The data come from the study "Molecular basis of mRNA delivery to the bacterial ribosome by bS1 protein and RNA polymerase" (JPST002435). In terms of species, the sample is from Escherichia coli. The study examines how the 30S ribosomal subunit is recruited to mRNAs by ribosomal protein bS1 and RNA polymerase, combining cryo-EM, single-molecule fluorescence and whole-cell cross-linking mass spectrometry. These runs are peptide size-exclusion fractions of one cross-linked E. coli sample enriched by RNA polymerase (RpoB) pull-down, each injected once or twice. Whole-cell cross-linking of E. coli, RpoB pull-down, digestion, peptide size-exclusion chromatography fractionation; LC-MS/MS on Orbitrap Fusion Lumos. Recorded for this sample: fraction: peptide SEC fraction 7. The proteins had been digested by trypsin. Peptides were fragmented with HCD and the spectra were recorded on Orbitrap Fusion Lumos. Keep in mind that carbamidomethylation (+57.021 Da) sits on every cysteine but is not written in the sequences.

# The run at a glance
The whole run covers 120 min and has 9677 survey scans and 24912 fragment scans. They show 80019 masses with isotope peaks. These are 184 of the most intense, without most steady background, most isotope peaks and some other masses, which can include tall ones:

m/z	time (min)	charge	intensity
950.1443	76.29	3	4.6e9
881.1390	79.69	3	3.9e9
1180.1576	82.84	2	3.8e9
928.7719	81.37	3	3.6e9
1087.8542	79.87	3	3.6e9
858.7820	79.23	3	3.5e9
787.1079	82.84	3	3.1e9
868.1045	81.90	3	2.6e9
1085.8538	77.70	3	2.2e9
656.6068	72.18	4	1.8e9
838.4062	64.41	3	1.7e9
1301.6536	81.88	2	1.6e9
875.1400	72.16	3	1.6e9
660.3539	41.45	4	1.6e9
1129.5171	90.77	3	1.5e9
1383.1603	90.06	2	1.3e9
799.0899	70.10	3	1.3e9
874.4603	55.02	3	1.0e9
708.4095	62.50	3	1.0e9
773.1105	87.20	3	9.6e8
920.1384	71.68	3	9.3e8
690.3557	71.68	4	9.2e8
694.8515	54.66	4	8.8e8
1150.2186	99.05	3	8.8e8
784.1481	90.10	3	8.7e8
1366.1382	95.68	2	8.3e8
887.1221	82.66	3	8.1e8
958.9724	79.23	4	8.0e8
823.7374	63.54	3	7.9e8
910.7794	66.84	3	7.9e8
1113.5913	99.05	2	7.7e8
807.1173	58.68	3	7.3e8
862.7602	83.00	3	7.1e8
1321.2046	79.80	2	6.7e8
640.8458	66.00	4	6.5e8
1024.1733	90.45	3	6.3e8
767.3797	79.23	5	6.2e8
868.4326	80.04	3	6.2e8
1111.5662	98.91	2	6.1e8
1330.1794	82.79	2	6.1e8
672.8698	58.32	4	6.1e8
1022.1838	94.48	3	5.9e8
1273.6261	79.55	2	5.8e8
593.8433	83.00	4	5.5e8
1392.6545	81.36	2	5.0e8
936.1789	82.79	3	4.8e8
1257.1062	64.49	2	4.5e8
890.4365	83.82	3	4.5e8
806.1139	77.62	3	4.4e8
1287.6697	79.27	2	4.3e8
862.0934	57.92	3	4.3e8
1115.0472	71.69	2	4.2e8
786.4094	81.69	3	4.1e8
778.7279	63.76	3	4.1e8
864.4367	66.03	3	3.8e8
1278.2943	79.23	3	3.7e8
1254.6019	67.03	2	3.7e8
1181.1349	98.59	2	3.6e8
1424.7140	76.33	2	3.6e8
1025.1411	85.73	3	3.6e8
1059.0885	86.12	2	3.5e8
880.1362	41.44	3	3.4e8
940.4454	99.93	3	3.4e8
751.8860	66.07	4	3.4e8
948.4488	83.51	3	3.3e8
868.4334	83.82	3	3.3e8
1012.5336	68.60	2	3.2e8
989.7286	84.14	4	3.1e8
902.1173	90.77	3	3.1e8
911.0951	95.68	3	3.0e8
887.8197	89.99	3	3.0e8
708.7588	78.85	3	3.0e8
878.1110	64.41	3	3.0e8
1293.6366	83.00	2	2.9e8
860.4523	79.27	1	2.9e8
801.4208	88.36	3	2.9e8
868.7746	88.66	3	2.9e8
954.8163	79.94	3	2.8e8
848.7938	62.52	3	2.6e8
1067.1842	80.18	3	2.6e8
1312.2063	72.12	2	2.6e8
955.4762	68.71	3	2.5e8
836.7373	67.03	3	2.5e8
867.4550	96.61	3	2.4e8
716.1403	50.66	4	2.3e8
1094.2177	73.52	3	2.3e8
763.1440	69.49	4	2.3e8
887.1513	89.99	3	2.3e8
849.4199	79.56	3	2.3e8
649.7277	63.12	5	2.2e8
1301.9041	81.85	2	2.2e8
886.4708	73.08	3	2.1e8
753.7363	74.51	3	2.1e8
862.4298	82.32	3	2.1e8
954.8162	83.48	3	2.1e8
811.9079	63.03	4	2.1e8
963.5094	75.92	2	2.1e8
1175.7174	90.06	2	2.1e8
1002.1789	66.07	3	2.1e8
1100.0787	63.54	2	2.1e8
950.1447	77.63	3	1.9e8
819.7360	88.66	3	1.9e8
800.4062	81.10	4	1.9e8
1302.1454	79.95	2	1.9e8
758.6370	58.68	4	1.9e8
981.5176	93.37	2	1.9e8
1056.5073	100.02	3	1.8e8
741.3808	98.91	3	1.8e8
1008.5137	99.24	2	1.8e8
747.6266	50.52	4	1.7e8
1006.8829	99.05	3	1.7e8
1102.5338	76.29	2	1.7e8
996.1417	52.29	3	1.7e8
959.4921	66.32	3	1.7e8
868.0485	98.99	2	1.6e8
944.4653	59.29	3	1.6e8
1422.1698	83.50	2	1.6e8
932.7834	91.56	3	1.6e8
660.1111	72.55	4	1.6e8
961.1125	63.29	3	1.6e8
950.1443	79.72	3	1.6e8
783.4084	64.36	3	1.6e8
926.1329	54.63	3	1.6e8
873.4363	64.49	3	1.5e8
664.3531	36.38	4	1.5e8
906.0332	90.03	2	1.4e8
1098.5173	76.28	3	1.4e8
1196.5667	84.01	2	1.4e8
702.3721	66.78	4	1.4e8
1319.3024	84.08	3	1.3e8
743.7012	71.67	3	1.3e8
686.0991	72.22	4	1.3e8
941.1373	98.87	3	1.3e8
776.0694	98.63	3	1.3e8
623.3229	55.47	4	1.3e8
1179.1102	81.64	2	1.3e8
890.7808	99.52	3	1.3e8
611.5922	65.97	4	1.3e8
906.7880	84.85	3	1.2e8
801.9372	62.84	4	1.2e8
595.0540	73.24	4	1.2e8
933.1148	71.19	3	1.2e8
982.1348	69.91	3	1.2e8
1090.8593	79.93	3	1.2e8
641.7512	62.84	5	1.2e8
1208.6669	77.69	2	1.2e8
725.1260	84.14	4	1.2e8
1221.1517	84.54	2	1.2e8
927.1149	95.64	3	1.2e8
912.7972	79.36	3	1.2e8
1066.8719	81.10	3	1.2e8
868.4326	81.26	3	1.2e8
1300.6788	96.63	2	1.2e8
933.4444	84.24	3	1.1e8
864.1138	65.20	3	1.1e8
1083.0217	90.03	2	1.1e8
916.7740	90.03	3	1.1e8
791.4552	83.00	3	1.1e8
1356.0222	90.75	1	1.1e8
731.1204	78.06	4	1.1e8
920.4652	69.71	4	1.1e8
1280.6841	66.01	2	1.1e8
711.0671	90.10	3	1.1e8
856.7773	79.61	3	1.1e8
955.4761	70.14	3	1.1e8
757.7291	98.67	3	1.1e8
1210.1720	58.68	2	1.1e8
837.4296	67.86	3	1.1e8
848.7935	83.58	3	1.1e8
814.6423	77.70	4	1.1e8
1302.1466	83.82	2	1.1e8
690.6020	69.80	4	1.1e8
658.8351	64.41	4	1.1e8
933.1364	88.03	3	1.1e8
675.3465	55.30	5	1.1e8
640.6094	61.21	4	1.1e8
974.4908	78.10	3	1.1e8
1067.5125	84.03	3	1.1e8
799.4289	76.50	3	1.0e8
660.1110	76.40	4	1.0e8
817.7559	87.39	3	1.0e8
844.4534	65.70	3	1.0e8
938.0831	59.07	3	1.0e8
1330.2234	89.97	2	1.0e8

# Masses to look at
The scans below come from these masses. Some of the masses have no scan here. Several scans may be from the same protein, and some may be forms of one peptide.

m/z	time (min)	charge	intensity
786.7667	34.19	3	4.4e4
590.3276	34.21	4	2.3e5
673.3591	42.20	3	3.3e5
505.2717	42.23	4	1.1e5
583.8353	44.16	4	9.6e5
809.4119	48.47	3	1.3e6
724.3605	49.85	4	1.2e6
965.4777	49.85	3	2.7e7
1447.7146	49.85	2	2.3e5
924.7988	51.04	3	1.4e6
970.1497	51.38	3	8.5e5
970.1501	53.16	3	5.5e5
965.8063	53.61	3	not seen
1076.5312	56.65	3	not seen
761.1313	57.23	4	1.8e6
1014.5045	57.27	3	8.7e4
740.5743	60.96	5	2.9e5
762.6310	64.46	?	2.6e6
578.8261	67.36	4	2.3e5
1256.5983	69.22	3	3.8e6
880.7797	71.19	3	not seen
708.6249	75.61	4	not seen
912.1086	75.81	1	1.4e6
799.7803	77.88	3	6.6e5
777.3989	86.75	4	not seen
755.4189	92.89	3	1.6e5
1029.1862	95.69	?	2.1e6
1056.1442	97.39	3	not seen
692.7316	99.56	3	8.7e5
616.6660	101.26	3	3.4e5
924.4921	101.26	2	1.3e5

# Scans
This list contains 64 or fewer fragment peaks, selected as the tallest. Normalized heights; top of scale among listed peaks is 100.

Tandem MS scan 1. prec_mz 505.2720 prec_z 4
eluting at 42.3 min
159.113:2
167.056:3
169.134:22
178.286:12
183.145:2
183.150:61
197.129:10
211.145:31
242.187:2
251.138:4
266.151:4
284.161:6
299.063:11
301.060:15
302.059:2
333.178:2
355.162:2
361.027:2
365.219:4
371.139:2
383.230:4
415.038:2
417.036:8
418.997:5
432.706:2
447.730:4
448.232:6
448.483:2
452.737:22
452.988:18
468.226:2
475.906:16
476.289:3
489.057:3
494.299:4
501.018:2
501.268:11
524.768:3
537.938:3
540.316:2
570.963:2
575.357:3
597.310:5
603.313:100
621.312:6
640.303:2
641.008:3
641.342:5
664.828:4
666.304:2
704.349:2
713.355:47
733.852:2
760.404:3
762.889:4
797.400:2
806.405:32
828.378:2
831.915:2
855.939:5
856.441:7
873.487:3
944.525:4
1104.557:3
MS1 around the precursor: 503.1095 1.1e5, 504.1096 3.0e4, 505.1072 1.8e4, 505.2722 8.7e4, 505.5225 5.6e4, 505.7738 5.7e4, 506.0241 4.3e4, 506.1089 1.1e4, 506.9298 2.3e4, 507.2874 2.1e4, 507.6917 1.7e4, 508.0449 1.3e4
Peak assignments: 333.178 = y3 +ADK; 501.268 = y5 +PA; 251.138 = y5^2+; 760.404 = y7 +MK; 873.487 = y8 +L; 944.525 = y9 +A; 1104.557 = y10 +C; 621.312 = y11^2+ +H; 664.828 = y12^2+ +S; 713.355 = y13^2+ +P; 475.906 = y13^3+; 762.889 = y14^2+ +V; 806.405 = y15^2+ +S; 537.938 = y15^3+; 855.939 = y16^2+ +V; 570.963 = y16^3+; 603.313 = y17^3+ +P; 452.737 = y17^4+; 641.008 = y18^3+ +L; 211.145 = b2 +PL; 494.299 = b5 +PVS; 704.349 = y13-H2O^2+; 797.400 = y15-H2O^2+; 476.289 = b5-H2O; 575.357 = b6-H2O; 183.150 = a2; 501.018 = parent-NH3^4+; 169.134 = PV-CO internal; 197.129 = PV internal; 266.151 = PVS-H2O internal; 284.161 = PVS internal; 355.162 = PAAD internal; 383.230 = PVSV internal; 666.304 = PSHCAL internal; 452.988 = y17^4+ iso1; 641.342 = y18^3+ iso1; 856.441 = y16^2+ iso1
First choice: PLPVSVPSHCALMKPAADK
Estimated probability: 99%
Source protein: Malonyl CoA-acyl carrier protein transacylase (fabD, P0AAI9)

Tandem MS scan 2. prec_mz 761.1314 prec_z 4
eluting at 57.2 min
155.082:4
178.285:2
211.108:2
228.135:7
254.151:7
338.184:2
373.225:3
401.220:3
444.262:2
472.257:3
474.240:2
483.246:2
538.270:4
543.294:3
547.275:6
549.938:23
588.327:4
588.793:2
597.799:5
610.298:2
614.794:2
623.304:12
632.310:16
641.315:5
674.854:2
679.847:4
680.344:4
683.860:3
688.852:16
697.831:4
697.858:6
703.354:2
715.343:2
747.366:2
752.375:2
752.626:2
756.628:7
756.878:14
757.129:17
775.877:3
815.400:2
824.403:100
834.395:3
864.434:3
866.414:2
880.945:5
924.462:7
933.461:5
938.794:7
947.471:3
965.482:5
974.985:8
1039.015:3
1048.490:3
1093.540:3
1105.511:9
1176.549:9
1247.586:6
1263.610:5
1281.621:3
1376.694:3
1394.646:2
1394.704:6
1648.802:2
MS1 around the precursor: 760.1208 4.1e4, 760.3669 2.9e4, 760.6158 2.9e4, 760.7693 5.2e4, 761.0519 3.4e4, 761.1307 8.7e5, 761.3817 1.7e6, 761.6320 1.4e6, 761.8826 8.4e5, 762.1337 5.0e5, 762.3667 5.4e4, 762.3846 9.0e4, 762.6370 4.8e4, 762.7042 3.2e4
Peak assignments: 338.184 = y2 +YR; 588.327 = y4 +HI; 703.354 = y5 +D; 834.395 = y6 +M; 933.461 = y7 +V; 1048.490 = y8 +D; 1105.511 = y9 +G; 1176.549 = y10 +A; 1247.586 = y11 +A; 1394.646 = y12 +F; 697.831 = y12^2+; 747.366 = y13^2+ +V; 775.877 = y14^2+ +G; 824.403 = y15^2+ +P; 549.938 = y15^3+; 880.945 = y16^2+ +I; 924.462 = y17^2+ +S; 974.985 = y18^2+ +T; 1039.015 = y19^2+ +Q; 938.794 = y27^3+; 228.135 = b2 +VQ; 864.434 = b9; 965.482 = b10 +T; 483.246 = b10^2+; 1093.540 = b11 +Q; 547.275 = b11^2+; 597.799 = b12^2+ +T; 1281.621 = b13 +S; 641.315 = b13^2+; 1394.704 = b14 +I; 697.858 = b14^2+; 815.400 = y15-H2O^2+; 211.108 = b2-NH3; 947.471 = b10-H2O; 474.240 = b10-H2O^2+; 538.270 = b11-H2O^2+; 588.793 = b12-H2O^2+; 1263.610 = b13-H2O; 632.310 = b13-H2O^2+; 1376.694 = b14-H2O; 688.852 = b14-H2O^2+; 756.628 = parent-H2O^4+; 756.878 = parent-NH3^4+; 155.082 = PG internal; 254.151 = PGV internal; 401.220 = PGVF internal; 472.257 = PGVFA internal; 543.294 = PGVFAA internal; 757.129 = parent-NH3^4+ iso1
First choice: VQSGIHGNATQTSIPGVFAAGDVMDHIYR
Estimated probability: 99%
Source protein: Thioredoxin reductase (trxB, P0A9P5)

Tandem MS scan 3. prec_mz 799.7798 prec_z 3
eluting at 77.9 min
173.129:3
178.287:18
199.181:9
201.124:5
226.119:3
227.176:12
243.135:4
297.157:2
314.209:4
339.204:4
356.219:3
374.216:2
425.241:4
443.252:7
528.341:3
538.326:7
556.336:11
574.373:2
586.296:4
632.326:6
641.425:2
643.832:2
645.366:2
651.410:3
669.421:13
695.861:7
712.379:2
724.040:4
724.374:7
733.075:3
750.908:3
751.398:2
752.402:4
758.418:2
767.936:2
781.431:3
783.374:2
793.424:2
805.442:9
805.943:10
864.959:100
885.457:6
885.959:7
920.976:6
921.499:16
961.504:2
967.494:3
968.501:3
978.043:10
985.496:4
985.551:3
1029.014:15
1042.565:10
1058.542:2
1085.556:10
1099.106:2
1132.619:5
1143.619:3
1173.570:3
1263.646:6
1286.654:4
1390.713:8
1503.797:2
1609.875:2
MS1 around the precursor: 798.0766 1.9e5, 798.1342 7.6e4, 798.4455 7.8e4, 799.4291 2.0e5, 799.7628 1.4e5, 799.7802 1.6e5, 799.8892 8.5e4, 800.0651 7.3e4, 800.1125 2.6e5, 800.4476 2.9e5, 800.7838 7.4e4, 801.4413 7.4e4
Peak assignments: 374.216 = y3 +AQR; 586.296 = y5 +PD; 1390.713 = y12; 695.861 = y12^2+; 1503.797 = y13 +L; 752.402 = y13^2+; 864.959 = y15^2+ +PQ; 921.499 = y16^2+ +L; 978.043 = y17^2+ +L; 1042.565 = y18^2+ +E; 1099.106 = y19^2+ +I; 733.075 = y19^3+; 201.124 = b2 +SL; 314.209 = b3 +I; 443.252 = b4 +E; 556.336 = b5 +L; 669.421 = b6 +L; 425.241 = b4-H2O; 538.326 = b5-H2O; 651.410 = b6-H2O; 173.129 = a2; 528.341 = a5; 641.425 = a6; 226.119 = PQ internal; 243.135 = IE internal; 339.204 = LPQ internal; 356.219 = LIE internal
First choice: SLIELLPQLPLEQSHLPDAQR
Estimated probability: 90%
Source protein: Xylulose kinase (xylB, P09099)
Likely co-fragmented peptide: LLPHIPADQFPAQALACELYK (3+, m/z 799.09): 227.176 = b2; 574.373 = b5; 783.374 = y6; 967.494 = y8; 985.551 = b9; 1132.619 = b10; 1263.646 = y11

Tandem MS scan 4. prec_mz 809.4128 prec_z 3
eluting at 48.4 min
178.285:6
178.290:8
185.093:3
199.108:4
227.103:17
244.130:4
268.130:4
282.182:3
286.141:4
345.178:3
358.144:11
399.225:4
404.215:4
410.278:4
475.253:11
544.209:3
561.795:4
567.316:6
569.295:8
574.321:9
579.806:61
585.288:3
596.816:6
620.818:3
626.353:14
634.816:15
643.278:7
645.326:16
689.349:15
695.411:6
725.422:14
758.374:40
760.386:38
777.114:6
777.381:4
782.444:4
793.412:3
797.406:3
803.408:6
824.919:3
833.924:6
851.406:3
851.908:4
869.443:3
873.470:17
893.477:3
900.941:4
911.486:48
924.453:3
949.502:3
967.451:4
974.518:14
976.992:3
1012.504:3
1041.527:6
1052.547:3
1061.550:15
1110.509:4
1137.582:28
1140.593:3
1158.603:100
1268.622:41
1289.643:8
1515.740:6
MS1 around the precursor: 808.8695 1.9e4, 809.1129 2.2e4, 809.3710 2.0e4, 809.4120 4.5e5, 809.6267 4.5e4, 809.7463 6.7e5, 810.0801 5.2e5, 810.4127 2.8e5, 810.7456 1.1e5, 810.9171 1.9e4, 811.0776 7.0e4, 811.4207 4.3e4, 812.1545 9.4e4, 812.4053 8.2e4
Peak assignments: 404.215 = y3 +QEK; 475.253 = y4 +A; 574.321 = y5 +V; 689.349 = y6 +D; 760.386 = y7 +A; 873.470 = y8 +I; 974.518 = y9 +T; 1061.550 = y10 +S; 1158.603 = y11 +P; 579.806 = y11^2+; 1289.643 = y12 +M; 645.326 = y12^2+; 1515.740 = y14 +PE; 758.374 = y14^2+; 851.406 = y16^2+ +GE; 900.941 = y17^2+ +V; 1041.527 = y20^2+ +PAI; 345.178 = b3 +SEK; 626.353 = b6 +PAI; 725.422 = b7 +V; 782.444 = b8 +G; 911.486 = b9 +E; 1137.582 = b11 +PE; 569.295 = b11^2+; 1268.622 = b12 +M; 634.816 = b12^2+; 777.381 = b15^2+ +PST; 833.924 = b16^2+ +I; 869.443 = b17^2+ +A; 1140.593 = y11-H2O; 893.477 = b9-H2O; 824.919 = b16-H2O^2+; 803.408 = parent-H2O^3+; 185.093 = PS internal; 199.108 = EP-CO internal; 227.103 = EP internal; 268.130 = VGE-H2O internal; 282.182 = PAI internal; 286.141 = VGE internal; 358.144 = PEM internal; 399.225 = IVGE internal; 410.278 = KPAI internal; 567.316 = PAIVGE internal; 585.288 = PSTIAD internal; 643.278 = PEMPST internal; 851.908 = y16^2+ iso1
First choice: SEKPAIVGEPEMPSTIADVAQEK
Estimated probability: 99%
Source protein: Dihydrofolate synthase/folylpolyglutamate synthase (folC, P08192)

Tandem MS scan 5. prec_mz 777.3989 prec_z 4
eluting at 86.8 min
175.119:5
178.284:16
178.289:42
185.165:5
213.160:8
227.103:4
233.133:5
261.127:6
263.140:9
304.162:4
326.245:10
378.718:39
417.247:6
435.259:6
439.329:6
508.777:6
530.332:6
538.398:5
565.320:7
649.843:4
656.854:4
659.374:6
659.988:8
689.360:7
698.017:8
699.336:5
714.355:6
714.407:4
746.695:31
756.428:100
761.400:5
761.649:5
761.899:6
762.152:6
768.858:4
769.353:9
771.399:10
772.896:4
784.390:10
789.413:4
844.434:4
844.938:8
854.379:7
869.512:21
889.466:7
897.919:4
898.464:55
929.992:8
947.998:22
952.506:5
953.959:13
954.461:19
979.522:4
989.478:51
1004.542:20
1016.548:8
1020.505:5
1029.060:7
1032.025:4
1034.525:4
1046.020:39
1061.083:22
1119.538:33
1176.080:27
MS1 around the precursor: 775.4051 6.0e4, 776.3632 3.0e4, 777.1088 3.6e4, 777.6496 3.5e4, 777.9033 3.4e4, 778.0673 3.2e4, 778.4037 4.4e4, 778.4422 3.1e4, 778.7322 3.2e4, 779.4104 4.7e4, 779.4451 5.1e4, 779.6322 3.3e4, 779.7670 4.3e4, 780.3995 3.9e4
Peak assignments: 175.119 = y1 +R; 304.162 = y2 +E; 417.247 = y3 +L; 530.332 = y4 +L; 659.374 = y5 +E; 756.428 = y6 +P; 378.718 = y6^2+; 869.512 = y7 +L; 435.259 = y7^2+; 1016.548 = y8 +M[Oxidation]; 508.777 = y8^2+; 565.320 = y9^2+ +L; 953.959 = b17^2+; 989.478 = b18^2+ +A; 659.988 = b18^3+; 1046.020 = b19^2+ +L; 1119.538 = b20^2+ +M[Oxidation]; 746.695 = b20^3+; 1176.080 = b21^2+ +L; 784.390 = b21^3+; 761.400 = parent-CH4SO^4+; 772.896 = parent-H2O^4+; 227.103 = PE internal; 233.133 = LM[Oxidation]-CO internal; 261.127 = LM[Oxidation] internal; 761.649 = parent-CH4SO^4+ iso1; 761.899 = parent-CH4SO^4+ iso2; 762.152 = parent-CH4SO^4+ iso3; 954.461 = b17^2+ iso1
First choice: DASHYQQGQGTQLLHEIALM[Oxidation]LPELLER
Estimated probability: 90%
Source protein: Uncharacterized protein YigA (yigA, P23305)

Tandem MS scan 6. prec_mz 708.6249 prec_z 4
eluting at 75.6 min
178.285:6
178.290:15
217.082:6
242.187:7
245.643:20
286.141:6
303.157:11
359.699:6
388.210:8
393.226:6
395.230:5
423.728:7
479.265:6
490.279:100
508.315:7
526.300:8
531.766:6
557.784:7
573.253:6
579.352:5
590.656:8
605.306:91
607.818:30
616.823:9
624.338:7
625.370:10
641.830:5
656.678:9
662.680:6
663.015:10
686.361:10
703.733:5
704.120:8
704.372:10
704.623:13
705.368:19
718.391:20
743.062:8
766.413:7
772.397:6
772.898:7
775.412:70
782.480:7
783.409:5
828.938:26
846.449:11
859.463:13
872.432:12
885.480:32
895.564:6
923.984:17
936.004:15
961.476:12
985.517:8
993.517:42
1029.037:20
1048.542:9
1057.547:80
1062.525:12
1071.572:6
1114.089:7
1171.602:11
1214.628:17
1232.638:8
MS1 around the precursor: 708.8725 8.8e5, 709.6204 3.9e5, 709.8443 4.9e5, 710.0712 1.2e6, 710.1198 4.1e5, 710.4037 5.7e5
Peak assignments: 393.226 = y3 +AFR; 490.279 = y4 +P; 245.643 = y4^2+; 605.306 = y5 +D; 303.157 = y5^2+; 718.391 = y6 +I; 359.699 = y6^2+; 775.412 = y7 +G; 388.210 = y7^2+; 846.449 = y8 +A; 423.728 = y8^2+; 961.476 = y9 +D; 1062.525 = y10 +T; 531.766 = y10^2+; 766.413 = y14^2+; 859.463 = y16^2+ +SV; 923.984 = y17^2+ +E; 526.300 = b5; 625.370 = b6 +V; 872.432 = b8 +CS; 985.517 = b9 +L; 557.784 = b10^2+ +E; 772.397 = b14^2+; 828.938 = b15^2+ +L; 885.480 = b16^2+ +I; 590.656 = b16^3+; 936.004 = b17^2+ +T; 624.338 = b17^3+; 993.517 = b18^2+ +D; 662.680 = b18^3+; 1029.037 = b19^2+ +A; 686.361 = b19^3+; 1057.547 = b20^2+ +G; 705.368 = b20^3+; 1114.089 = b21^2+ +I; 743.062 = b21^3+; 1171.602 = b22^2+ +D; 641.830 = b12-H2O^2+; 1048.542 = b20-H2O^2+; 704.120 = parent-H2O^4+; 704.372 = parent-NH3^4+; 217.082 = ES internal; 242.187 = KL internal; 286.141 = GID internal; 663.015 = b18^3+ iso1; 704.623 = parent-NH3^4+ iso1; 772.898 = b14^2+ iso1
First choice: KSPNVVCSLESVDKLITDAGIDPAFR
Estimated probability: 99%
Source protein: Glucitol operon repressor (srlR, P15082)

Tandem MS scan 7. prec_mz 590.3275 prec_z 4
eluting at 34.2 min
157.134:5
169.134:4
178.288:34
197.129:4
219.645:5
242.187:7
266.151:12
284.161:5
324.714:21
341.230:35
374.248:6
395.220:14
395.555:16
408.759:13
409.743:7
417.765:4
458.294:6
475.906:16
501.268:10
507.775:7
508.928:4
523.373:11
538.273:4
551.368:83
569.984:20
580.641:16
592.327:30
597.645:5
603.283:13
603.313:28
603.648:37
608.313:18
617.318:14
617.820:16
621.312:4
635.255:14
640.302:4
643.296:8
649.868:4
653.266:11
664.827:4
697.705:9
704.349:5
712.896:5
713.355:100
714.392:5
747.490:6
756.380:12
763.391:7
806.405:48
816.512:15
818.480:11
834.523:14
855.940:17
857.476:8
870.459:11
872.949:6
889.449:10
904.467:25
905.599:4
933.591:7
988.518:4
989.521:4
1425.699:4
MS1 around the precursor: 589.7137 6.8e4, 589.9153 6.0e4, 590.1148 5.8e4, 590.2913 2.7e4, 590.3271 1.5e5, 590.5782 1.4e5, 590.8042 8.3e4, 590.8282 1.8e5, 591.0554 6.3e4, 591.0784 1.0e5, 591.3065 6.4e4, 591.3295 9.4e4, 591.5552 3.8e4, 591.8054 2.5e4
Against scan 1, the neutral mass is about 340.22 Da heavier. Shared peaks include that scan's y5, y11^2+, y12^2+, y13^2+, y13^3+, y15^2+, y16^2+ and y17^3+. Shifted by that mass: scan 1's b2 to 551.368 (b5 here), b5 to 834.523 (b8 here).
Peak assignments: 501.268 = y5; 621.312 = y11^2+; 664.827 = y12^2+ +S; 1425.699 = y13 +P; 713.355 = y13^2+; 475.906 = y13^3+; 508.928 = y14^3+ +V; 806.405 = y15^2+ +S; 855.940 = y16^2+ +V; 904.467 = y17^2+ +P; 603.313 = y17^3+; 341.230 = b3 +RAL; 219.645 = b4^2+ +P; 551.368 = b5 +L; 324.714 = b6^2+ +P; 747.490 = b7 +V; 374.248 = b7^2+; 834.523 = b8 +S; 417.765 = b8^2+; 933.591 = b9 +V; 704.349 = y13-H2O^2+; 816.512 = b8-H2O; 408.759 = b8-H2O^2+; 458.294 = b9-H2O^2+; 523.373 = a5; 905.599 = a9; 169.134 = PV-CO internal; 197.129 = PV internal; 266.151 = PVS-H2O internal; 284.161 = PVS internal; 603.648 = y17^3+ iso1
First choice: RALPLPVSVPSHCALMKPAADK
Estimated probability: 90%
Source protein: Malonyl CoA-acyl carrier protein transacylase (fabD, P0AAI9)

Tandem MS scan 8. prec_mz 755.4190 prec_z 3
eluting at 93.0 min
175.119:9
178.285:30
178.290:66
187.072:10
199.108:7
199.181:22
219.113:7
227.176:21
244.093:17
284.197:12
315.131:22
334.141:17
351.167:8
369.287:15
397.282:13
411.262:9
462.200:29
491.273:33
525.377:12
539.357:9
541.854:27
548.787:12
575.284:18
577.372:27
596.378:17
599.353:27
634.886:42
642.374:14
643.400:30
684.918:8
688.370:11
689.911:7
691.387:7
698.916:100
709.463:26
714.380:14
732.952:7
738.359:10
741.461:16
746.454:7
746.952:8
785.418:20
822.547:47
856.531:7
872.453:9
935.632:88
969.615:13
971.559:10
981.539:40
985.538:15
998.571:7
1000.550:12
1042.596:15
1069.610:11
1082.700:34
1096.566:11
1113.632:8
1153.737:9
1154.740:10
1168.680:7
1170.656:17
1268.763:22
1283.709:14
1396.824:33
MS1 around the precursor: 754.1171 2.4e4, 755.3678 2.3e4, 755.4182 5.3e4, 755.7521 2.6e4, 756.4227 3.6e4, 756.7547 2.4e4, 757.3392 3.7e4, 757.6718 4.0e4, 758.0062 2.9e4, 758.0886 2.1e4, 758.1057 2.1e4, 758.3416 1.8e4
Peak assignments: 175.119 = y1 +R; 599.353 = y5; 714.380 = y6 +D; 785.418 = y7 +A; 981.539 = y9 +PV; 491.273 = y9^2+; 1096.566 = y10 +D; 548.787 = y10^2+; 284.197 = b3 +LGL; 596.378 = b7; 709.463 = b8 +I; 998.571 = b11 +ASM; 1069.610 = b12 +A; 1168.680 = b13 +V; 1283.709 = b14 +D
First choice: LGLGVGVIASMAVDPVADPDLVR
Estimated probability: 98%
Source protein: HTH-type transcriptional regulator CysB (cysB, P0A9F5)

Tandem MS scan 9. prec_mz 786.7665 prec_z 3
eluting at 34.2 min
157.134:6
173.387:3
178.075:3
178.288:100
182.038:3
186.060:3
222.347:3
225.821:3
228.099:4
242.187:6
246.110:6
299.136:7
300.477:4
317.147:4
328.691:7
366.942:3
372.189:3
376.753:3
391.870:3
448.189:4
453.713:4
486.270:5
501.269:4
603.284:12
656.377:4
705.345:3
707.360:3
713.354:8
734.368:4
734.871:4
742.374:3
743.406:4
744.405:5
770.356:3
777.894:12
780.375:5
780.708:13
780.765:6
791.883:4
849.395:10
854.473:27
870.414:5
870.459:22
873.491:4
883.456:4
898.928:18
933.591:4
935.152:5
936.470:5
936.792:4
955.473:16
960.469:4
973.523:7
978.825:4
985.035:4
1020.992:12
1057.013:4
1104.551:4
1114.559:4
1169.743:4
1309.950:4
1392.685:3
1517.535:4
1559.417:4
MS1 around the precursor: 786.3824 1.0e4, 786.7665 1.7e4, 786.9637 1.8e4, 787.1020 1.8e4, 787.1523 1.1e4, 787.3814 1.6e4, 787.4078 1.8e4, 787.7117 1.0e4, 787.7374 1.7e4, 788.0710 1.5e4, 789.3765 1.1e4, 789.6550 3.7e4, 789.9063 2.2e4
The same neutral mass as scan 7, at another charge and at about the same time. Recurring here: that scan's b9, y5 and y13^2+.
Peak assignments: 501.269 = y5; 873.491 = y8 +LMK; 1104.551 = y10 +CA; 713.354 = y13^2+ +PSH; 933.591 = b9; 743.406 = b14^2+; 372.189 = y7-NH3^2+; 780.765 = parent-H2O^3+
First choice: RALPLPVSVPSHCALMKPAADK
Estimated probability: 60%
Source protein: Malonyl CoA-acyl carrier protein transacylase (fabD, P0AAI9), if the peptide is right
Likely co-fragmented peptide: SGTAMLVDDYGHHPTEVDATIK (3+, m/z 786.38): 246.110 = b3; 317.147 = b4; 448.189 = b5; 973.523 = y9

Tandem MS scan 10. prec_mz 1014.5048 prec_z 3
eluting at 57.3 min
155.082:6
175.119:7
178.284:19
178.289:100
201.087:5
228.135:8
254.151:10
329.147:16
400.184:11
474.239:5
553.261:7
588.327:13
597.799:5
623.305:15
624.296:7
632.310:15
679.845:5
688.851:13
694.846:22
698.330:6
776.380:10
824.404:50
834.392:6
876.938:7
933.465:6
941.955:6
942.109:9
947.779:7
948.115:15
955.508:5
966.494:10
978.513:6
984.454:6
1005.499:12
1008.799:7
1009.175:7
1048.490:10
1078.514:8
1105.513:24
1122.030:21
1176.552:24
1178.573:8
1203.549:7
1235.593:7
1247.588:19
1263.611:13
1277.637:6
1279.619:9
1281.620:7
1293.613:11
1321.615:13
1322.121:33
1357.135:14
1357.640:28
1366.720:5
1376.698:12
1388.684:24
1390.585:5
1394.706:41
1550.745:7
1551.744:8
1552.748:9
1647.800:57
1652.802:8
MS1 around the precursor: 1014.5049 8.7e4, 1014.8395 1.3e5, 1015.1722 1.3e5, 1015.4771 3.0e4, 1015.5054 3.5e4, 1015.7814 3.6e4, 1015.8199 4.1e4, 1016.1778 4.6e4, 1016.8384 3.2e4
The same neutral mass as scan 2, at another charge and at about the same time. Recurring here: that scan's y4, y6, y7, y8, y9, y10, y11 and y15^2+.
Peak assignments: 175.119 = y1 +R; 588.327 = y4 +HIY; 834.392 = y6 +MD; 933.465 = y7 +V; 1048.490 = y8 +D; 1105.513 = y9 +G; 553.261 = y9^2+; 1176.552 = y10 +A; 1247.588 = y11 +A; 624.296 = y11^2+; 1550.745 = y14 +GVF; 1647.800 = y15 +P; 824.404 = y15^2+; 228.135 = b2 +VQ; 597.799 = b12^2+; 1281.620 = b13 +S; 1394.706 = b14 +I; 474.239 = b10-H2O^2+; 1263.611 = b13-H2O; 632.310 = b13-H2O^2+; 1376.698 = b14-H2O; 688.851 = b14-H2O^2+; 1366.720 = a14; 155.082 = PG internal; 254.151 = PGV internal
First choice: VQSGIHGNATQTSIPGVFAAGDVMDHIYR
Estimated probability: 90%
Source protein: Thioredoxin reductase (trxB, P0A9P5)
Likely co-fragmented peptide: AEQAGDNLSCIMVTYPSTHGVYEETIR (3+, m/z 1014.47): 201.087 = b2; 329.147 = b3; 400.184 = b4; 966.494 = y8; 1388.684 = y12; 1551.744 = y13; 1652.802 = y14

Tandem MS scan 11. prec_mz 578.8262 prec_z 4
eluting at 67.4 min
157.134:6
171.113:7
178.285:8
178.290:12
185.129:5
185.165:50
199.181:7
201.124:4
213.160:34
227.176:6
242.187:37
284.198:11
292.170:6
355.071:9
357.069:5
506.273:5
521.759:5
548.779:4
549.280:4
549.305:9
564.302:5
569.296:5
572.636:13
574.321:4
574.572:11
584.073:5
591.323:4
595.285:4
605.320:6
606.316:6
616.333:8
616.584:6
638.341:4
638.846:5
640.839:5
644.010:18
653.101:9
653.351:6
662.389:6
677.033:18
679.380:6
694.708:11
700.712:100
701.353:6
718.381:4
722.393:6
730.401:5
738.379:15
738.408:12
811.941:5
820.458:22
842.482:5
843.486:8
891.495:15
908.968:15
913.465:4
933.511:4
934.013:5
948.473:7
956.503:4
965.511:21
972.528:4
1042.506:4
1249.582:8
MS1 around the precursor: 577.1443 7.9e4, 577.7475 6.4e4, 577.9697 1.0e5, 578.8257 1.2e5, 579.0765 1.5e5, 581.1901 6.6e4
Peak assignments: 549.305 = y4; 662.389 = y5 +L; 820.458 = y7 +GT; 891.495 = y8 +A; 908.968 = y16^2+; 606.316 = y16^3+; 965.511 = y17^2+ +I; 644.010 = y17^3+; 677.033 = y18^3+ +V; 700.712 = y19^3+ +A; 738.408 = y20^3+ +L; 213.160 = b2 +VL; 284.198 = b3 +A; 242.187 = y2-H2O; 933.511 = y17-CH4SO^2+; 956.503 = y17-H2O^2+; 185.165 = a2; 574.321 = parent-H2O^4+; 574.572 = parent-NH3^4+; 157.134 = LA-CO internal; 171.113 = AV internal; 185.129 = LA internal; 934.013 = y17-CH4SO^2+ iso1
First choice: VLAVIGM[Oxidation]LHDKDIAGTLAW[Dioxidation]LK
Estimated probability: 35%
Source protein: Dihydrofolate synthase/folylpolyglutamate synthase (folC, P08192), if the peptide is right

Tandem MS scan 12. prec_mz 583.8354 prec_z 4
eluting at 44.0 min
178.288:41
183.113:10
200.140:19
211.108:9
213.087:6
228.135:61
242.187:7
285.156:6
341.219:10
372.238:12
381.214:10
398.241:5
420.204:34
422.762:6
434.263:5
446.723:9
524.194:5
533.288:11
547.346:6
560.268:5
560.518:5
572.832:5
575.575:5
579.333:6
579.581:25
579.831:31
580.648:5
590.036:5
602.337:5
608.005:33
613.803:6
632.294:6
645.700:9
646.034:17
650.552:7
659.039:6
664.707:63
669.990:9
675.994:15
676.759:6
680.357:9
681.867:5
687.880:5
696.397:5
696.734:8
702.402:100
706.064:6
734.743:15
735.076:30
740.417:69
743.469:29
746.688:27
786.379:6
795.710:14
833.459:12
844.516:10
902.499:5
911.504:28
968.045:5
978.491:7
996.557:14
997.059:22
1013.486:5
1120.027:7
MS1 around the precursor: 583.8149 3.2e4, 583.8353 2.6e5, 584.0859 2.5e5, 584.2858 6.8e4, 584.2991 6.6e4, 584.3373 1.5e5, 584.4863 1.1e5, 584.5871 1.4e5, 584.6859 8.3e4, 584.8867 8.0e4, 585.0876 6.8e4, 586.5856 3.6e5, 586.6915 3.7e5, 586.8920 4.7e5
Peak assignments: 434.263 = y4; 547.346 = y5 +L; 743.469 = y7 +PV; 372.238 = y7^2+; 844.516 = y8 +T; 422.762 = y8^2+; 687.880 = y13^2+; 833.459 = y15^2+ +YK; 911.504 = y17^2+ +GV; 608.005 = y17^3+; 968.045 = y18^2+ +I; 645.700 = y18^3+; 996.557 = y19^2+ +G; 664.707 = y19^3+; 702.402 = y20^3+ +L; 740.417 = y21^3+ +N; 228.135 = b2 +IN; 341.219 = b3 +L; 398.241 = b4 +G; 902.499 = y17-H2O^2+; 211.108 = b2-NH3; 381.214 = b4-NH3; 200.140 = a2; 579.333 = parent-H2O^4+; 579.581 = parent-NH3^4+; 285.156 = NLG internal; 579.831 = parent-NH3^4+ iso1; 646.034 = y18^3+ iso1; 997.059 = y19^2+ iso1
First choice: INLGIGVYKDETGKTPVLTSVK
Estimated probability: 99%
Source protein: Aspartate aminotransferase (aspC, P00509)

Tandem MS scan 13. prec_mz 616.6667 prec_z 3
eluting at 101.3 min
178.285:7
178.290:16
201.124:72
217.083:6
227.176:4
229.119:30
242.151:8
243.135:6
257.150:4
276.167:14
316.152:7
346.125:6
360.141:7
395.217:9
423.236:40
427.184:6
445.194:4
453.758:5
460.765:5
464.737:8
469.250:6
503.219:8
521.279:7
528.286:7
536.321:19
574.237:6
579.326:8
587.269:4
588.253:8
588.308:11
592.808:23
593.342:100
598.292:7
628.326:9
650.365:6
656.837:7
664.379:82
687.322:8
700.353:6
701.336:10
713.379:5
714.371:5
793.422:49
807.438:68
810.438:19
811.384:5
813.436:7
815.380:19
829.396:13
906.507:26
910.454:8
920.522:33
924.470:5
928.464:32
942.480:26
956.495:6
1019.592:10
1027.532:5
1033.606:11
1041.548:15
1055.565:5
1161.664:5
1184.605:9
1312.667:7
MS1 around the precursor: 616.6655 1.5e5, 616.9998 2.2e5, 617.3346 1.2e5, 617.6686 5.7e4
Peak assignments: 521.279 = y4; 807.438 = y7 +TGK; 920.522 = y8 +L; 460.765 = y8^2+; 1033.606 = y9 +I; 815.380 = b7; 928.464 = b8 +I; 464.737 = b8^2+; 1041.548 = b9 +L; 395.217 = y7-H2O^2+; 910.454 = b8-H2O
First choice: M[Oxidation]THKATEILTGKVM[Oxidation]QK
Estimated probability: 90%
Source protein: Uncharacterized oxidoreductase YbbO (ybbO, P0AFP4)

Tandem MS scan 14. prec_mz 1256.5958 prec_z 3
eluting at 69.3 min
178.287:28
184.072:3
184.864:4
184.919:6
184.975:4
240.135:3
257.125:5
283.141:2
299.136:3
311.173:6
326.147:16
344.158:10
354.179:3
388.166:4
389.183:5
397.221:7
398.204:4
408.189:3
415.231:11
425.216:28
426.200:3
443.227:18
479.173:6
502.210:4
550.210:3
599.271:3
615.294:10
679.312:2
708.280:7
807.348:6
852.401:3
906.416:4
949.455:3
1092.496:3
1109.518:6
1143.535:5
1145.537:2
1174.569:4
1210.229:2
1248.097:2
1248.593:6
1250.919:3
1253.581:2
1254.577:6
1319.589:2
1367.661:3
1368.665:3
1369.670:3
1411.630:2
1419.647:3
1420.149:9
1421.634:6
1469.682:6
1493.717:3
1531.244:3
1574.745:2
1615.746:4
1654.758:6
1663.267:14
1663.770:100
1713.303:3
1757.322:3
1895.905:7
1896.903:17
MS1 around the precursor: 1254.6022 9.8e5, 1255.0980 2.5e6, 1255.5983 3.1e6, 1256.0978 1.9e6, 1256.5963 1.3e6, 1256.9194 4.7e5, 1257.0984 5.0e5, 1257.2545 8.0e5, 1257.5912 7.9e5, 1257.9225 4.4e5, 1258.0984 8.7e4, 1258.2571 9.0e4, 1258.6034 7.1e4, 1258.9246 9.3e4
Peak assignments: no assignments
First choice: unassigned

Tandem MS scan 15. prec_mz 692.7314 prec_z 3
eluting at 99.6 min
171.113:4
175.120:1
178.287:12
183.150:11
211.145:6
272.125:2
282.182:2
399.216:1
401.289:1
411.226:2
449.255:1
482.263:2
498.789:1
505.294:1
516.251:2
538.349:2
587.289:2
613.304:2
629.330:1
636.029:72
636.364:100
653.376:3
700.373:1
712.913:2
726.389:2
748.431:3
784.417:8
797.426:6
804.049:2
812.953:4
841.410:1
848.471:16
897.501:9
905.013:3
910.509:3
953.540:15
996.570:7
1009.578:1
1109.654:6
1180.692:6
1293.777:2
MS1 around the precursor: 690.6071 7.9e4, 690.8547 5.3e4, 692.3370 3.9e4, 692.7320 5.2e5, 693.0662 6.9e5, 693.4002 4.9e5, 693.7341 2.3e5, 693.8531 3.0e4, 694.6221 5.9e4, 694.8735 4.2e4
Peak assignments: 175.120 = y1 +R; 401.289 = y3 +LL; 538.349 = y4 +H; 653.376 = y5 +D; 784.417 = y6 +M; 897.501 = y7 +L; 449.255 = y7^2+; 996.570 = y8 +V; 498.789 = y8^2+; 1109.654 = y9 +I; 1180.692 = y10 +A; 1293.777 = y11 +L; 712.913 = y12^2+ +M; 748.431 = y13^2+ +A; 812.953 = y14^2+ +E; 848.471 = y15^2+ +A; 905.013 = y16^2+ +I; 953.540 = y17^2+ +P; 636.029 = y17^3+; 171.113 = b2 +AV; 272.125 = AEA internal; 282.182 = PIA internal; 411.226 = PIAE internal; 482.263 = PIAEA internal; 613.304 = PIAEAM internal; 636.364 = y17^3+ iso1
First choice: AVPIAEAMLAIVLMDHLLR
Estimated probability: 99%
Source protein: Chorismate synthase (aroC, P63610)

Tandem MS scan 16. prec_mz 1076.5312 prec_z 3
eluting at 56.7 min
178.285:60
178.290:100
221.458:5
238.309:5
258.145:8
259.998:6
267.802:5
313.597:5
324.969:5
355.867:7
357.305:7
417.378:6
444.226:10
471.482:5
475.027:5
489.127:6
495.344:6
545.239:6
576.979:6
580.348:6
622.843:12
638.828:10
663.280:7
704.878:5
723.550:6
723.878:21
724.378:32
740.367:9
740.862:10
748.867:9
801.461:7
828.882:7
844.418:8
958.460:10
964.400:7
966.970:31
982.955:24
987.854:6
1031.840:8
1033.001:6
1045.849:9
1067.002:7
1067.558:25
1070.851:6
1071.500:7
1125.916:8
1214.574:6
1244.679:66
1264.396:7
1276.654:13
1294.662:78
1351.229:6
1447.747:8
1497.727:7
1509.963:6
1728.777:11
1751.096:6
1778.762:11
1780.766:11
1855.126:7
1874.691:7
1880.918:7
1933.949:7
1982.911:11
Peak assignments: no assignments
First choice: unidentified

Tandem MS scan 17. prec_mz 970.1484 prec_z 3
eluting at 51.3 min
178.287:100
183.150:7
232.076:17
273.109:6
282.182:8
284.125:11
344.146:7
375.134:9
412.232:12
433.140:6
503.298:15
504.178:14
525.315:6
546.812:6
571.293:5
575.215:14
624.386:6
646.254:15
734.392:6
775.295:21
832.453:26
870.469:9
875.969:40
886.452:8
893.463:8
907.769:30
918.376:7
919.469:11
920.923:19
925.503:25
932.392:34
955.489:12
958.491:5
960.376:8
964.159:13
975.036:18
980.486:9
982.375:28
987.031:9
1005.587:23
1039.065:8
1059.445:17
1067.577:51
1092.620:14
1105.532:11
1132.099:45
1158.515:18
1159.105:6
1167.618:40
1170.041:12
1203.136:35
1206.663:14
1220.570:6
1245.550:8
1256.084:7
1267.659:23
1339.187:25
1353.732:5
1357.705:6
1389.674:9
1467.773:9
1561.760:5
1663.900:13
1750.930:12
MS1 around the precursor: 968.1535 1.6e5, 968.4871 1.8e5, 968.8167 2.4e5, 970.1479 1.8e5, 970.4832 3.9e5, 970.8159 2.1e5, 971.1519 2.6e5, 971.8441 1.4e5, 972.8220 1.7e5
Peak assignments: 412.232 = y4; 525.315 = y5 +I; 624.386 = y6 +V; 1005.587 = y10; 503.298 = y10^2+; 1092.620 = y11 +S; 546.812 = y11^2+; 1206.663 = y12 +N; 1353.732 = y13 +F; 1467.773 = y14 +N; 734.392 = y14^2+; 1663.900 = y16 +PV; 832.453 = y16^2+; 1750.930 = y17 +S; 875.969 = y17^2+; 925.503 = y18^2+ +V; 975.036 = y19^2+ +V; 1039.065 = y20^2+ +Q; 1067.577 = y21^2+ +G; 1132.099 = y22^2+ +E; 1167.618 = y23^2+ +A; 1203.136 = y24^2+ +A; 1267.659 = y25^2+ +E; 1339.187 = y26^2+ +E[Methyl]; 232.076 = b2 +AC; 375.134 = b3 +E[Methyl]; 504.178 = b4 +E; 575.215 = b5 +A; 646.254 = b6 +A; 775.295 = b7 +E; 960.376 = b9 +GQ; 1059.445 = b10 +V; 1158.515 = b11 +V; 1245.550 = b12 +S; 1159.105 = y23-NH3^2+; 273.109 = E[Methyl]E internal; 344.146 = E[Methyl]EA internal; 433.140 = CE[Methyl]E internal
First choice: ACE[Methyl]EAAEGQVVSPVNFNSPGQVVIAGHK
Estimated probability: 90%
Source protein: Malonyl CoA-acyl carrier protein transacylase (fabD, P0AAI9)

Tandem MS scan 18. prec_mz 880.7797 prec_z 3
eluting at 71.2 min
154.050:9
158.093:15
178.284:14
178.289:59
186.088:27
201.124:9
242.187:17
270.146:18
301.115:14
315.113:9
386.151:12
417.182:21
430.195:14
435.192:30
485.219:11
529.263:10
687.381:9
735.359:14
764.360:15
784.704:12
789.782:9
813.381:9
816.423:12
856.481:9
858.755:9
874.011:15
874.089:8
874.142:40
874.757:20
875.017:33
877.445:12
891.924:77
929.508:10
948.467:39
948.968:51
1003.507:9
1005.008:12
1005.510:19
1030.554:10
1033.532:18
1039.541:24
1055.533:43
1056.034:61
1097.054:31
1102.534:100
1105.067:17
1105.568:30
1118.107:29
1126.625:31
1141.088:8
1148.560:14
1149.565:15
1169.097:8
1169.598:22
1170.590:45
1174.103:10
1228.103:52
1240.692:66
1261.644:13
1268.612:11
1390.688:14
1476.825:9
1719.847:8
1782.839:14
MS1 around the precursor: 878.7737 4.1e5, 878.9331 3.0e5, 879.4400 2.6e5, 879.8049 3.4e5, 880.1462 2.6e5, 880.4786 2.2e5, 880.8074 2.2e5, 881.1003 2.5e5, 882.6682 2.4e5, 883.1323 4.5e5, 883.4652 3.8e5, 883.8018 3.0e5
Peak assignments: 1782.839 = y15; 891.924 = y15^2+; 948.467 = y16^2+ +I; 1005.008 = y17^2+ +L; 1055.533 = y18^2+ +T; 1105.067 = y19^2+ +V; 1169.097 = y21^2+ +GA; 430.195 = b5; 529.263 = b6 +V; 856.481 = b9 +TLI; 948.968 = y16^2+ iso1; 1005.510 = y17^2+ iso1; 1056.034 = y18^2+ iso1; 1105.568 = y19^2+ iso1; 1169.598 = y21^2+ iso1
First choice: DSVGAVTLIPEDETVTHPIMAWEK via the M+2 peak
Estimated probability: 90%
Source protein: Serine/threonine-protein kinase toxin HipA (hipA, P23874)

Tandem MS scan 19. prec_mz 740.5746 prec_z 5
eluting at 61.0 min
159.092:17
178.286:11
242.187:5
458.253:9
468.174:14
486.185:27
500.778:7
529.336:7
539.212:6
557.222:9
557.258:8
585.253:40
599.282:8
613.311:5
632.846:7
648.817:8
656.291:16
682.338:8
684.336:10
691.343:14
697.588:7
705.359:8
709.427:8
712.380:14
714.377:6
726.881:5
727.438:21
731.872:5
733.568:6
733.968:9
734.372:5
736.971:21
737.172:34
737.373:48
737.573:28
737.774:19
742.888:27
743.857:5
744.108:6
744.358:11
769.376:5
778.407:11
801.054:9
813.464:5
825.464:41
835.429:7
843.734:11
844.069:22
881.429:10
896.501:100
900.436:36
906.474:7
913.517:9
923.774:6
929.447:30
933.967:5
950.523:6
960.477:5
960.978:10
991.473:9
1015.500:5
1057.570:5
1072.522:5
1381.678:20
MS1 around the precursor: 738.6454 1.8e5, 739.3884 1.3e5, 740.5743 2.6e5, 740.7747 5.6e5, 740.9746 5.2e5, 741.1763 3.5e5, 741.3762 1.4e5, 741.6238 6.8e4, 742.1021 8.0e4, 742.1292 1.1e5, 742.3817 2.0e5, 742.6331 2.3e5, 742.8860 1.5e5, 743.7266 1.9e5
Peak assignments: 458.253 = y3 +PWR; 813.464 = y6 +ELI; 950.523 = y7 +H; 632.846 = y10^2+ +TNV; 714.377 = y11^2+ +Y; 742.888 = y12^2+ +G; 778.407 = y13^2+ +A; 835.429 = y14^2+ +N; 960.477 = y16^2+ +SY; 843.734 = y21^3+; 881.429 = y22^3+ +L; 900.436 = y23^3+ +G; 929.447 = y24^3+ +S; 991.473 = y25^3+ +W; 242.187 = b2 +KI; 529.336 = b5 +ISS; 727.438 = b7 +PT; 913.517 = b8 +W; 500.778 = b9^2+ +S; 1057.570 = b10 +G; 933.967 = b17^2+; 1015.500 = b18^2+ +Y; 1072.522 = b19^2+ +N; 734.372 = y12-NH3^2+; 709.427 = b7-H2O; 736.971 = parent-H2O^5+; 737.172 = parent-NH3^5+; 159.092 = imm(W); 737.373 = parent-NH3^5+ iso1; 737.573 = parent-NH3^5+ iso2; 737.774 = parent-NH3^5+ iso3; 844.069 = y21^3+ iso1; 960.978 = y16^2+ iso1
First choice: KIISSPTWSGLEDEHVSYNAGYTNVHELIPWR
Estimated probability: 99%
Source protein: Respiratory nitrate reductase 1 alpha chain (narG, P09152)

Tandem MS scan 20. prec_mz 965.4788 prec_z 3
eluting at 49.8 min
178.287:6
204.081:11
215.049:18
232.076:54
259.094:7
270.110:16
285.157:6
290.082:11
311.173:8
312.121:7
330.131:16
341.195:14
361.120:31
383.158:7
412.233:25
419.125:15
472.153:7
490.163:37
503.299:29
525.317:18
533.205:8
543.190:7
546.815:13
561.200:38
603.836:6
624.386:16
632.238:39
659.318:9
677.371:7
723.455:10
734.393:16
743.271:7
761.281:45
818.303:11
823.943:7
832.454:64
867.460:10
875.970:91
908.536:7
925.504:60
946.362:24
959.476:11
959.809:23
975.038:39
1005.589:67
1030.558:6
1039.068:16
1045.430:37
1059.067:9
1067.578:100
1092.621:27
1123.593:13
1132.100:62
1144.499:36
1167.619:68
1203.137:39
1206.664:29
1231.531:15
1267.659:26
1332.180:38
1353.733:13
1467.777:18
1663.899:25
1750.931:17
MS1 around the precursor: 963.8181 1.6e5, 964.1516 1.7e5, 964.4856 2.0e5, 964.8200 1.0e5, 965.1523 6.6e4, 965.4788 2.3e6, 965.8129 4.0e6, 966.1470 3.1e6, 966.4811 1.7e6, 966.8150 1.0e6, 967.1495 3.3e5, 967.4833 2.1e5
Against scan 17, the neutral mass is about 14.01 Da lighter. Shared peaks include that scan's y18^2+, y19^2+, y20^2+, y21^2+, y22^2+, y23^2+, y24^2+ and y25^2+. Shifted by that mass: that scan's b3 to 361.120, b4 to 490.163, b5 to 561.200, b6 to 632.238, b7 to 761.281.
Peak assignments: 341.195 = y3 +GHK; 412.233 = y4 +A; 525.317 = y5 +I; 624.386 = y6 +V; 723.455 = y7 +V; 908.536 = y9 +GQ; 1005.589 = y10 +P; 503.299 = y10^2+; 1092.621 = y11 +S; 546.815 = y11^2+; 1206.664 = y12 +N; 603.836 = y12^2+; 1353.733 = y13 +F; 677.371 = y13^2+; 1467.777 = y14 +N; 734.393 = y14^2+; 1663.899 = y16 +PV; 832.454 = y16^2+; 1750.931 = y17 +S; 875.970 = y17^2+; 925.504 = y18^2+ +V; 975.038 = y19^2+ +V; 1039.068 = y20^2+ +Q; 1067.578 = y21^2+ +G; 1132.100 = y22^2+ +E; 1167.619 = y23^2+ +A; 1203.137 = y24^2+ +A; 1267.659 = y25^2+ +E; 1332.180 = y26^2+ +E; 232.076 = b2 +AC; 361.120 = b3 +E; 490.163 = b4 +E; 561.200 = b5 +A; 632.238 = b6 +A; 761.281 = b7 +E; 818.303 = b8 +G; 946.362 = b9 +Q; 1045.430 = b10 +V; 1144.499 = b11 +V; 1231.531 = b12 +S; 823.943 = y16-NH3^2+; 867.460 = y17-NH3^2+; 1030.558 = y20-NH3^2+; 1059.067 = y21-NH3^2+; 1123.593 = y22-NH3^2+; 472.153 = b4-H2O; 543.190 = b5-H2O; 743.271 = b7-H2O; 204.081 = a2; 533.205 = a5; 959.476 = parent-H2O^3+; 959.809 = parent-NH3^3+; 259.094 = EE internal; 285.157 = GQV internal; 290.082 = CE internal; 311.173 = PVN internal; 312.121 = EEA-H2O internal; 330.131 = EEA internal; 419.125 = CEE internal; 659.318 = PVNFNS internal
First choice: ACEEAAEGQVVSPVNFNSPGQVVIAGHK
Estimated probability: 99%
Source protein: Malonyl CoA-acyl carrier protein transacylase (fabD, P0AAI9)

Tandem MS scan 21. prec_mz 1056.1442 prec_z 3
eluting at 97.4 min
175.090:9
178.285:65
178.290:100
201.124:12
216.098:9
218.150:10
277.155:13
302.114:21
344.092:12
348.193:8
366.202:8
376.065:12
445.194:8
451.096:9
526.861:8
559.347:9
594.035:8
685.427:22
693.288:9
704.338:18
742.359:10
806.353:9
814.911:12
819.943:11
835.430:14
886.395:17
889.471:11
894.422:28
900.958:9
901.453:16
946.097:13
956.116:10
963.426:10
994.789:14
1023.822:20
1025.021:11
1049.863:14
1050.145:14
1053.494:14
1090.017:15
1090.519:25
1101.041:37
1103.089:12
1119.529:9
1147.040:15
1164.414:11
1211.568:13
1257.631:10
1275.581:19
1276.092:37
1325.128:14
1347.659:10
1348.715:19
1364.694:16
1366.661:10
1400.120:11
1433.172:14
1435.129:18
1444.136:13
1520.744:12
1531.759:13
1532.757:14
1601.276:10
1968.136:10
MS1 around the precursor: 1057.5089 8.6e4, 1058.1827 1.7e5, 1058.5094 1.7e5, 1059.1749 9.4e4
Peak assignments: 894.422 = y15^2+; 1090.017 = y18^2+ +PFF; 1147.040 = y19^2+ +N; 1211.568 = y20^2+ +Q[Deamidated]; 1276.092 = y21^2+ +E; 1433.172 = y24^2+ +SQV; 302.114 = b2 +DW; 1050.145 = parent-H2O^3+; 1090.519 = y18^2+ iso1
First choice: DWSQVEQ[Deamidated]NPFFCPDPDKIDALDELMR
Estimated probability: 35%
Other candidates: DWSQ[Deamidated]VEQNPFFCPDPDKIDALDELMR (prob. 20%)
The fragments leave the site open.
Source protein: Chorismate synthase (aroC, P63610), if the peptide is right

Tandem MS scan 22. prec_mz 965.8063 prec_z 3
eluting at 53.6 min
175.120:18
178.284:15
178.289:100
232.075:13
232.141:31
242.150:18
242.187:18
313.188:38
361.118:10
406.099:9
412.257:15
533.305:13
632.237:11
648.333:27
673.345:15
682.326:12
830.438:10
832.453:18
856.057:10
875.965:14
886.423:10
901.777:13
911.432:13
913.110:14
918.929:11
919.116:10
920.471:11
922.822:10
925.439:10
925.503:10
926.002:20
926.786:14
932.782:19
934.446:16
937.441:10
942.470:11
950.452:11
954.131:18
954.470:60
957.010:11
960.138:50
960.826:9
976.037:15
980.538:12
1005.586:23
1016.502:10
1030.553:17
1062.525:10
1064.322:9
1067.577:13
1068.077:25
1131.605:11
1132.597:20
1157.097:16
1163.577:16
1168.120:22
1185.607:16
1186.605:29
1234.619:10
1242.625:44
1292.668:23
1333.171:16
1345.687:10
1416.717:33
Relative to scan 20, this peptide measures about 0.98 Da heavier. Shared peaks include scan 20's b2, b3, b6, y10, y16^2+, y17^2+ and y18^2+. Shifted by that mass, divided by the ion's charge: that scan's y21^2+ to 1068.077, y22^2+ to 1132.597, y23^2+ to 1168.120.
Peak assignments: 1005.586 = y10; 832.453 = y16^2+; 875.965 = y17^2+ +S; 925.503 = y18^2+ +V; 1068.077 = y21^2+ +GQ[Deamidated]V; 1132.597 = y22^2+ +E; 1168.120 = y23^2+ +A; 232.075 = b2 +AC; 361.118 = b3 +E; 632.237 = b6 +EAA; 1030.553 = y20-H2O^2+; 960.138 = parent-NH3^3+; 926.002 = y18^2+ iso1
First choice: ACEEAAEGQ[Deamidated]VVSPVNFNSPGQVVIAGHK
Estimated probability: 80%
Source protein: Malonyl CoA-acyl carrier protein transacylase (fabD, P0AAI9), if the peptide is right

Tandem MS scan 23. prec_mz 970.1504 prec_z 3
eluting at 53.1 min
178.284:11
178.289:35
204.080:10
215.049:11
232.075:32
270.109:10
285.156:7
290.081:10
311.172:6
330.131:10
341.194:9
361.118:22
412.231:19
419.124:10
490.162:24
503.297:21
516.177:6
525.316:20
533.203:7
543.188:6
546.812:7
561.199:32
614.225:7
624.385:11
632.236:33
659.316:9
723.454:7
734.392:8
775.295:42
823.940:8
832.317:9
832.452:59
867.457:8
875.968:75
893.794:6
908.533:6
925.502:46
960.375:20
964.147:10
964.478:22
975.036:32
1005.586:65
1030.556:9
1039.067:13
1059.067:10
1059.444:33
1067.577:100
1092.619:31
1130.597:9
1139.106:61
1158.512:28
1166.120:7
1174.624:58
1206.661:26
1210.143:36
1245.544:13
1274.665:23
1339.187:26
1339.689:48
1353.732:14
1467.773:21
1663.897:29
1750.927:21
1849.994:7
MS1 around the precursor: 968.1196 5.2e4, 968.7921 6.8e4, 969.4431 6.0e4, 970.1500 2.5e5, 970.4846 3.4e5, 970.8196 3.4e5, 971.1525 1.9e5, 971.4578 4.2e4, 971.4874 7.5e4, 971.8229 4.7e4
Same precursor as scan 17, but 2 min later. A modification may sit on another residue here, which would move the fragments between the two sites. The peaks in common include scan 17's y16^2+, y17, y17^2+, y18^2+, y19^2+, y20^2+, y21^2+ and y26^2+.
Peak assignments: 341.194 = y3 +GHK; 412.231 = y4 +A; 525.316 = y5 +I; 624.385 = y6 +V; 723.454 = y7 +V; 908.533 = y9 +GQ; 1005.586 = y10 +P; 503.297 = y10^2+; 1092.619 = y11 +S; 546.812 = y11^2+; 1206.661 = y12 +N; 1353.732 = y13 +F; 1467.773 = y14 +N; 734.392 = y14^2+; 1663.897 = y16 +PV; 832.452 = y16^2+; 1750.927 = y17 +S; 875.968 = y17^2+; 1849.994 = y18 +V; 925.502 = y18^2+; 975.036 = y19^2+ +V; 1039.067 = y20^2+ +Q; 1067.577 = y21^2+ +G; 1139.106 = y22^2+ +E[Methyl]; 1174.624 = y23^2+ +A; 1210.143 = y24^2+ +A; 1274.665 = y25^2+ +E; 1339.187 = y26^2+ +E; 232.075 = b2 +AC; 361.118 = b3 +E; 490.162 = b4 +E; 561.199 = b5 +A; 632.236 = b6 +A; 775.295 = b7 +E[Methyl]; 832.317 = b8 +G; 960.375 = b9 +Q; 1059.444 = b10 +V; 1158.512 = b11 +V; 1245.544 = b12 +S; 823.940 = y16-NH3^2+; 867.457 = y17-NH3^2+; 1030.556 = y20-NH3^2+; 1059.067 = y21-NH3^2+; 1130.597 = y22-NH3^2+; 1166.120 = y23-NH3^2+; 543.188 = b5-H2O; 614.225 = b6-H2O; 204.080 = a2; 533.203 = a5; 964.147 = parent-H2O^3+; 964.478 = parent-NH3^3+; 285.156 = GQV internal; 290.081 = CE internal; 311.172 = PVN internal; 330.131 = EEA internal; 419.124 = CEE internal; 659.316 = PVNFNS internal; 1339.689 = y26^2+ iso1
First choice: ACEEAAE[Methyl]GQVVSPVNFNSPGQVVIAGHK
Estimated probability: 90%
Source protein: Malonyl CoA-acyl carrier protein transacylase (fabD, P0AAI9)

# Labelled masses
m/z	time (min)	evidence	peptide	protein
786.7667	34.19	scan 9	RALPLPVSVPSHCALMKPAADK (uncertain)	fabD, if the peptide is right
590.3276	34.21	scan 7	RALPLPVSVPSHCALMKPAADK	fabD
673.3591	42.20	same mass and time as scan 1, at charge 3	PLPVSVPSHCALMKPAADK	fabD
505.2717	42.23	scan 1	PLPVSVPSHCALMKPAADK	fabD
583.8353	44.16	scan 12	INLGIGVYKDETGKTPVLTSVK	aspC
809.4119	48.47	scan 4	SEKPAIVGEPEMPSTIADVAQEK	folC
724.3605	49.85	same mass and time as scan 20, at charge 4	ACEEAAEGQVVSPVNFNSPGQVVIAGHK	fabD
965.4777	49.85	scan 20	ACEEAAEGQVVSPVNFNSPGQVVIAGHK	fabD
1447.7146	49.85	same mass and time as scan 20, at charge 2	ACEEAAEGQVVSPVNFNSPGQVVIAGHK	fabD
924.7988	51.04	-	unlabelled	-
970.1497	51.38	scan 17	ACE[Methyl]EAAEGQVVSPVNFNSPGQVVIAGHK	fabD
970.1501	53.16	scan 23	ACEEAAE[Methyl]GQVVSPVNFNSPGQVVIAGHK	fabD
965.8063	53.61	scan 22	ACEEAAEGQ[Deamidated]VVSPVNFNSPGQVVIAGHK (uncertain)	fabD, if the peptide is right
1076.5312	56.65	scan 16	unlabelled	-
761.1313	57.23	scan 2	VQSGIHGNATQTSIPGVFAAGDVMDHIYR	trxB
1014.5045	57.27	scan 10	VQSGIHGNATQTSIPGVFAAGDVMDHIYR	trxB
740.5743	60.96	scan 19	KIISSPTWSGLEDEHVSYNAGYTNVHELIPWR	narG
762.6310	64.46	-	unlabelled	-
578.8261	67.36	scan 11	VLAVIGM[Oxidation]LHDKDIAGTLAW[Dioxidation]LK (only a guess)	folC, if the peptide is right
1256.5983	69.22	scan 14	unlabelled	-
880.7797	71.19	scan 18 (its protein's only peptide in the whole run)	DSVGAVTLIPEDETVTHPIMAWEK via the M+2 peak	hipA (rests on one peptide)
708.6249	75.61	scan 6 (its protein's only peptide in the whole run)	KSPNVVCSLESVDKLITDAGIDPAFR	srlR (rests on one peptide)
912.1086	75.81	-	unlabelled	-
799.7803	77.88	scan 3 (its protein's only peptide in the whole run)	SLIELLPQLPLEQSHLPDAQR	xylB (rests on one peptide)
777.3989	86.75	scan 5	DASHYQQGQGTQLLHEIALM[Oxidation]LPELLER	yigA
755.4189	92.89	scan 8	LGLGVGVIASMAVDPVADPDLVR	cysB
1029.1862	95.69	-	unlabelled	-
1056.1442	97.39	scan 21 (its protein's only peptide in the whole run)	DWSQVEQ[Deamidated]NPFFCPDPDKIDALDELMR (only a guess)	aroC, if the peptide is right (rests on one peptide)
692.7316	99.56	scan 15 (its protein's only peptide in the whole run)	AVPIAEAMLAIVLMDHLLR	aroC (rests on one peptide)
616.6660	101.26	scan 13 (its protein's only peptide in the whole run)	M[Oxidation]THKATEILTGKVM[Oxidation]QK	ybbO (rests on one peptide)
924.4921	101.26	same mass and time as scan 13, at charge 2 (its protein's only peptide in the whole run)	M[Oxidation]THKATEILTGKVM[Oxidation]QK	ybbO (rests on one peptide)

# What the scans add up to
- Scans 1, 7, 17, 20 and 23: 3 peptides of Malonyl CoA-acyl carrier protein transacylase (fabD, P0AAI9). These scans cover residues 146-173 and 190-211 of its 309 residues. Scans 9 and 22 may belong here too.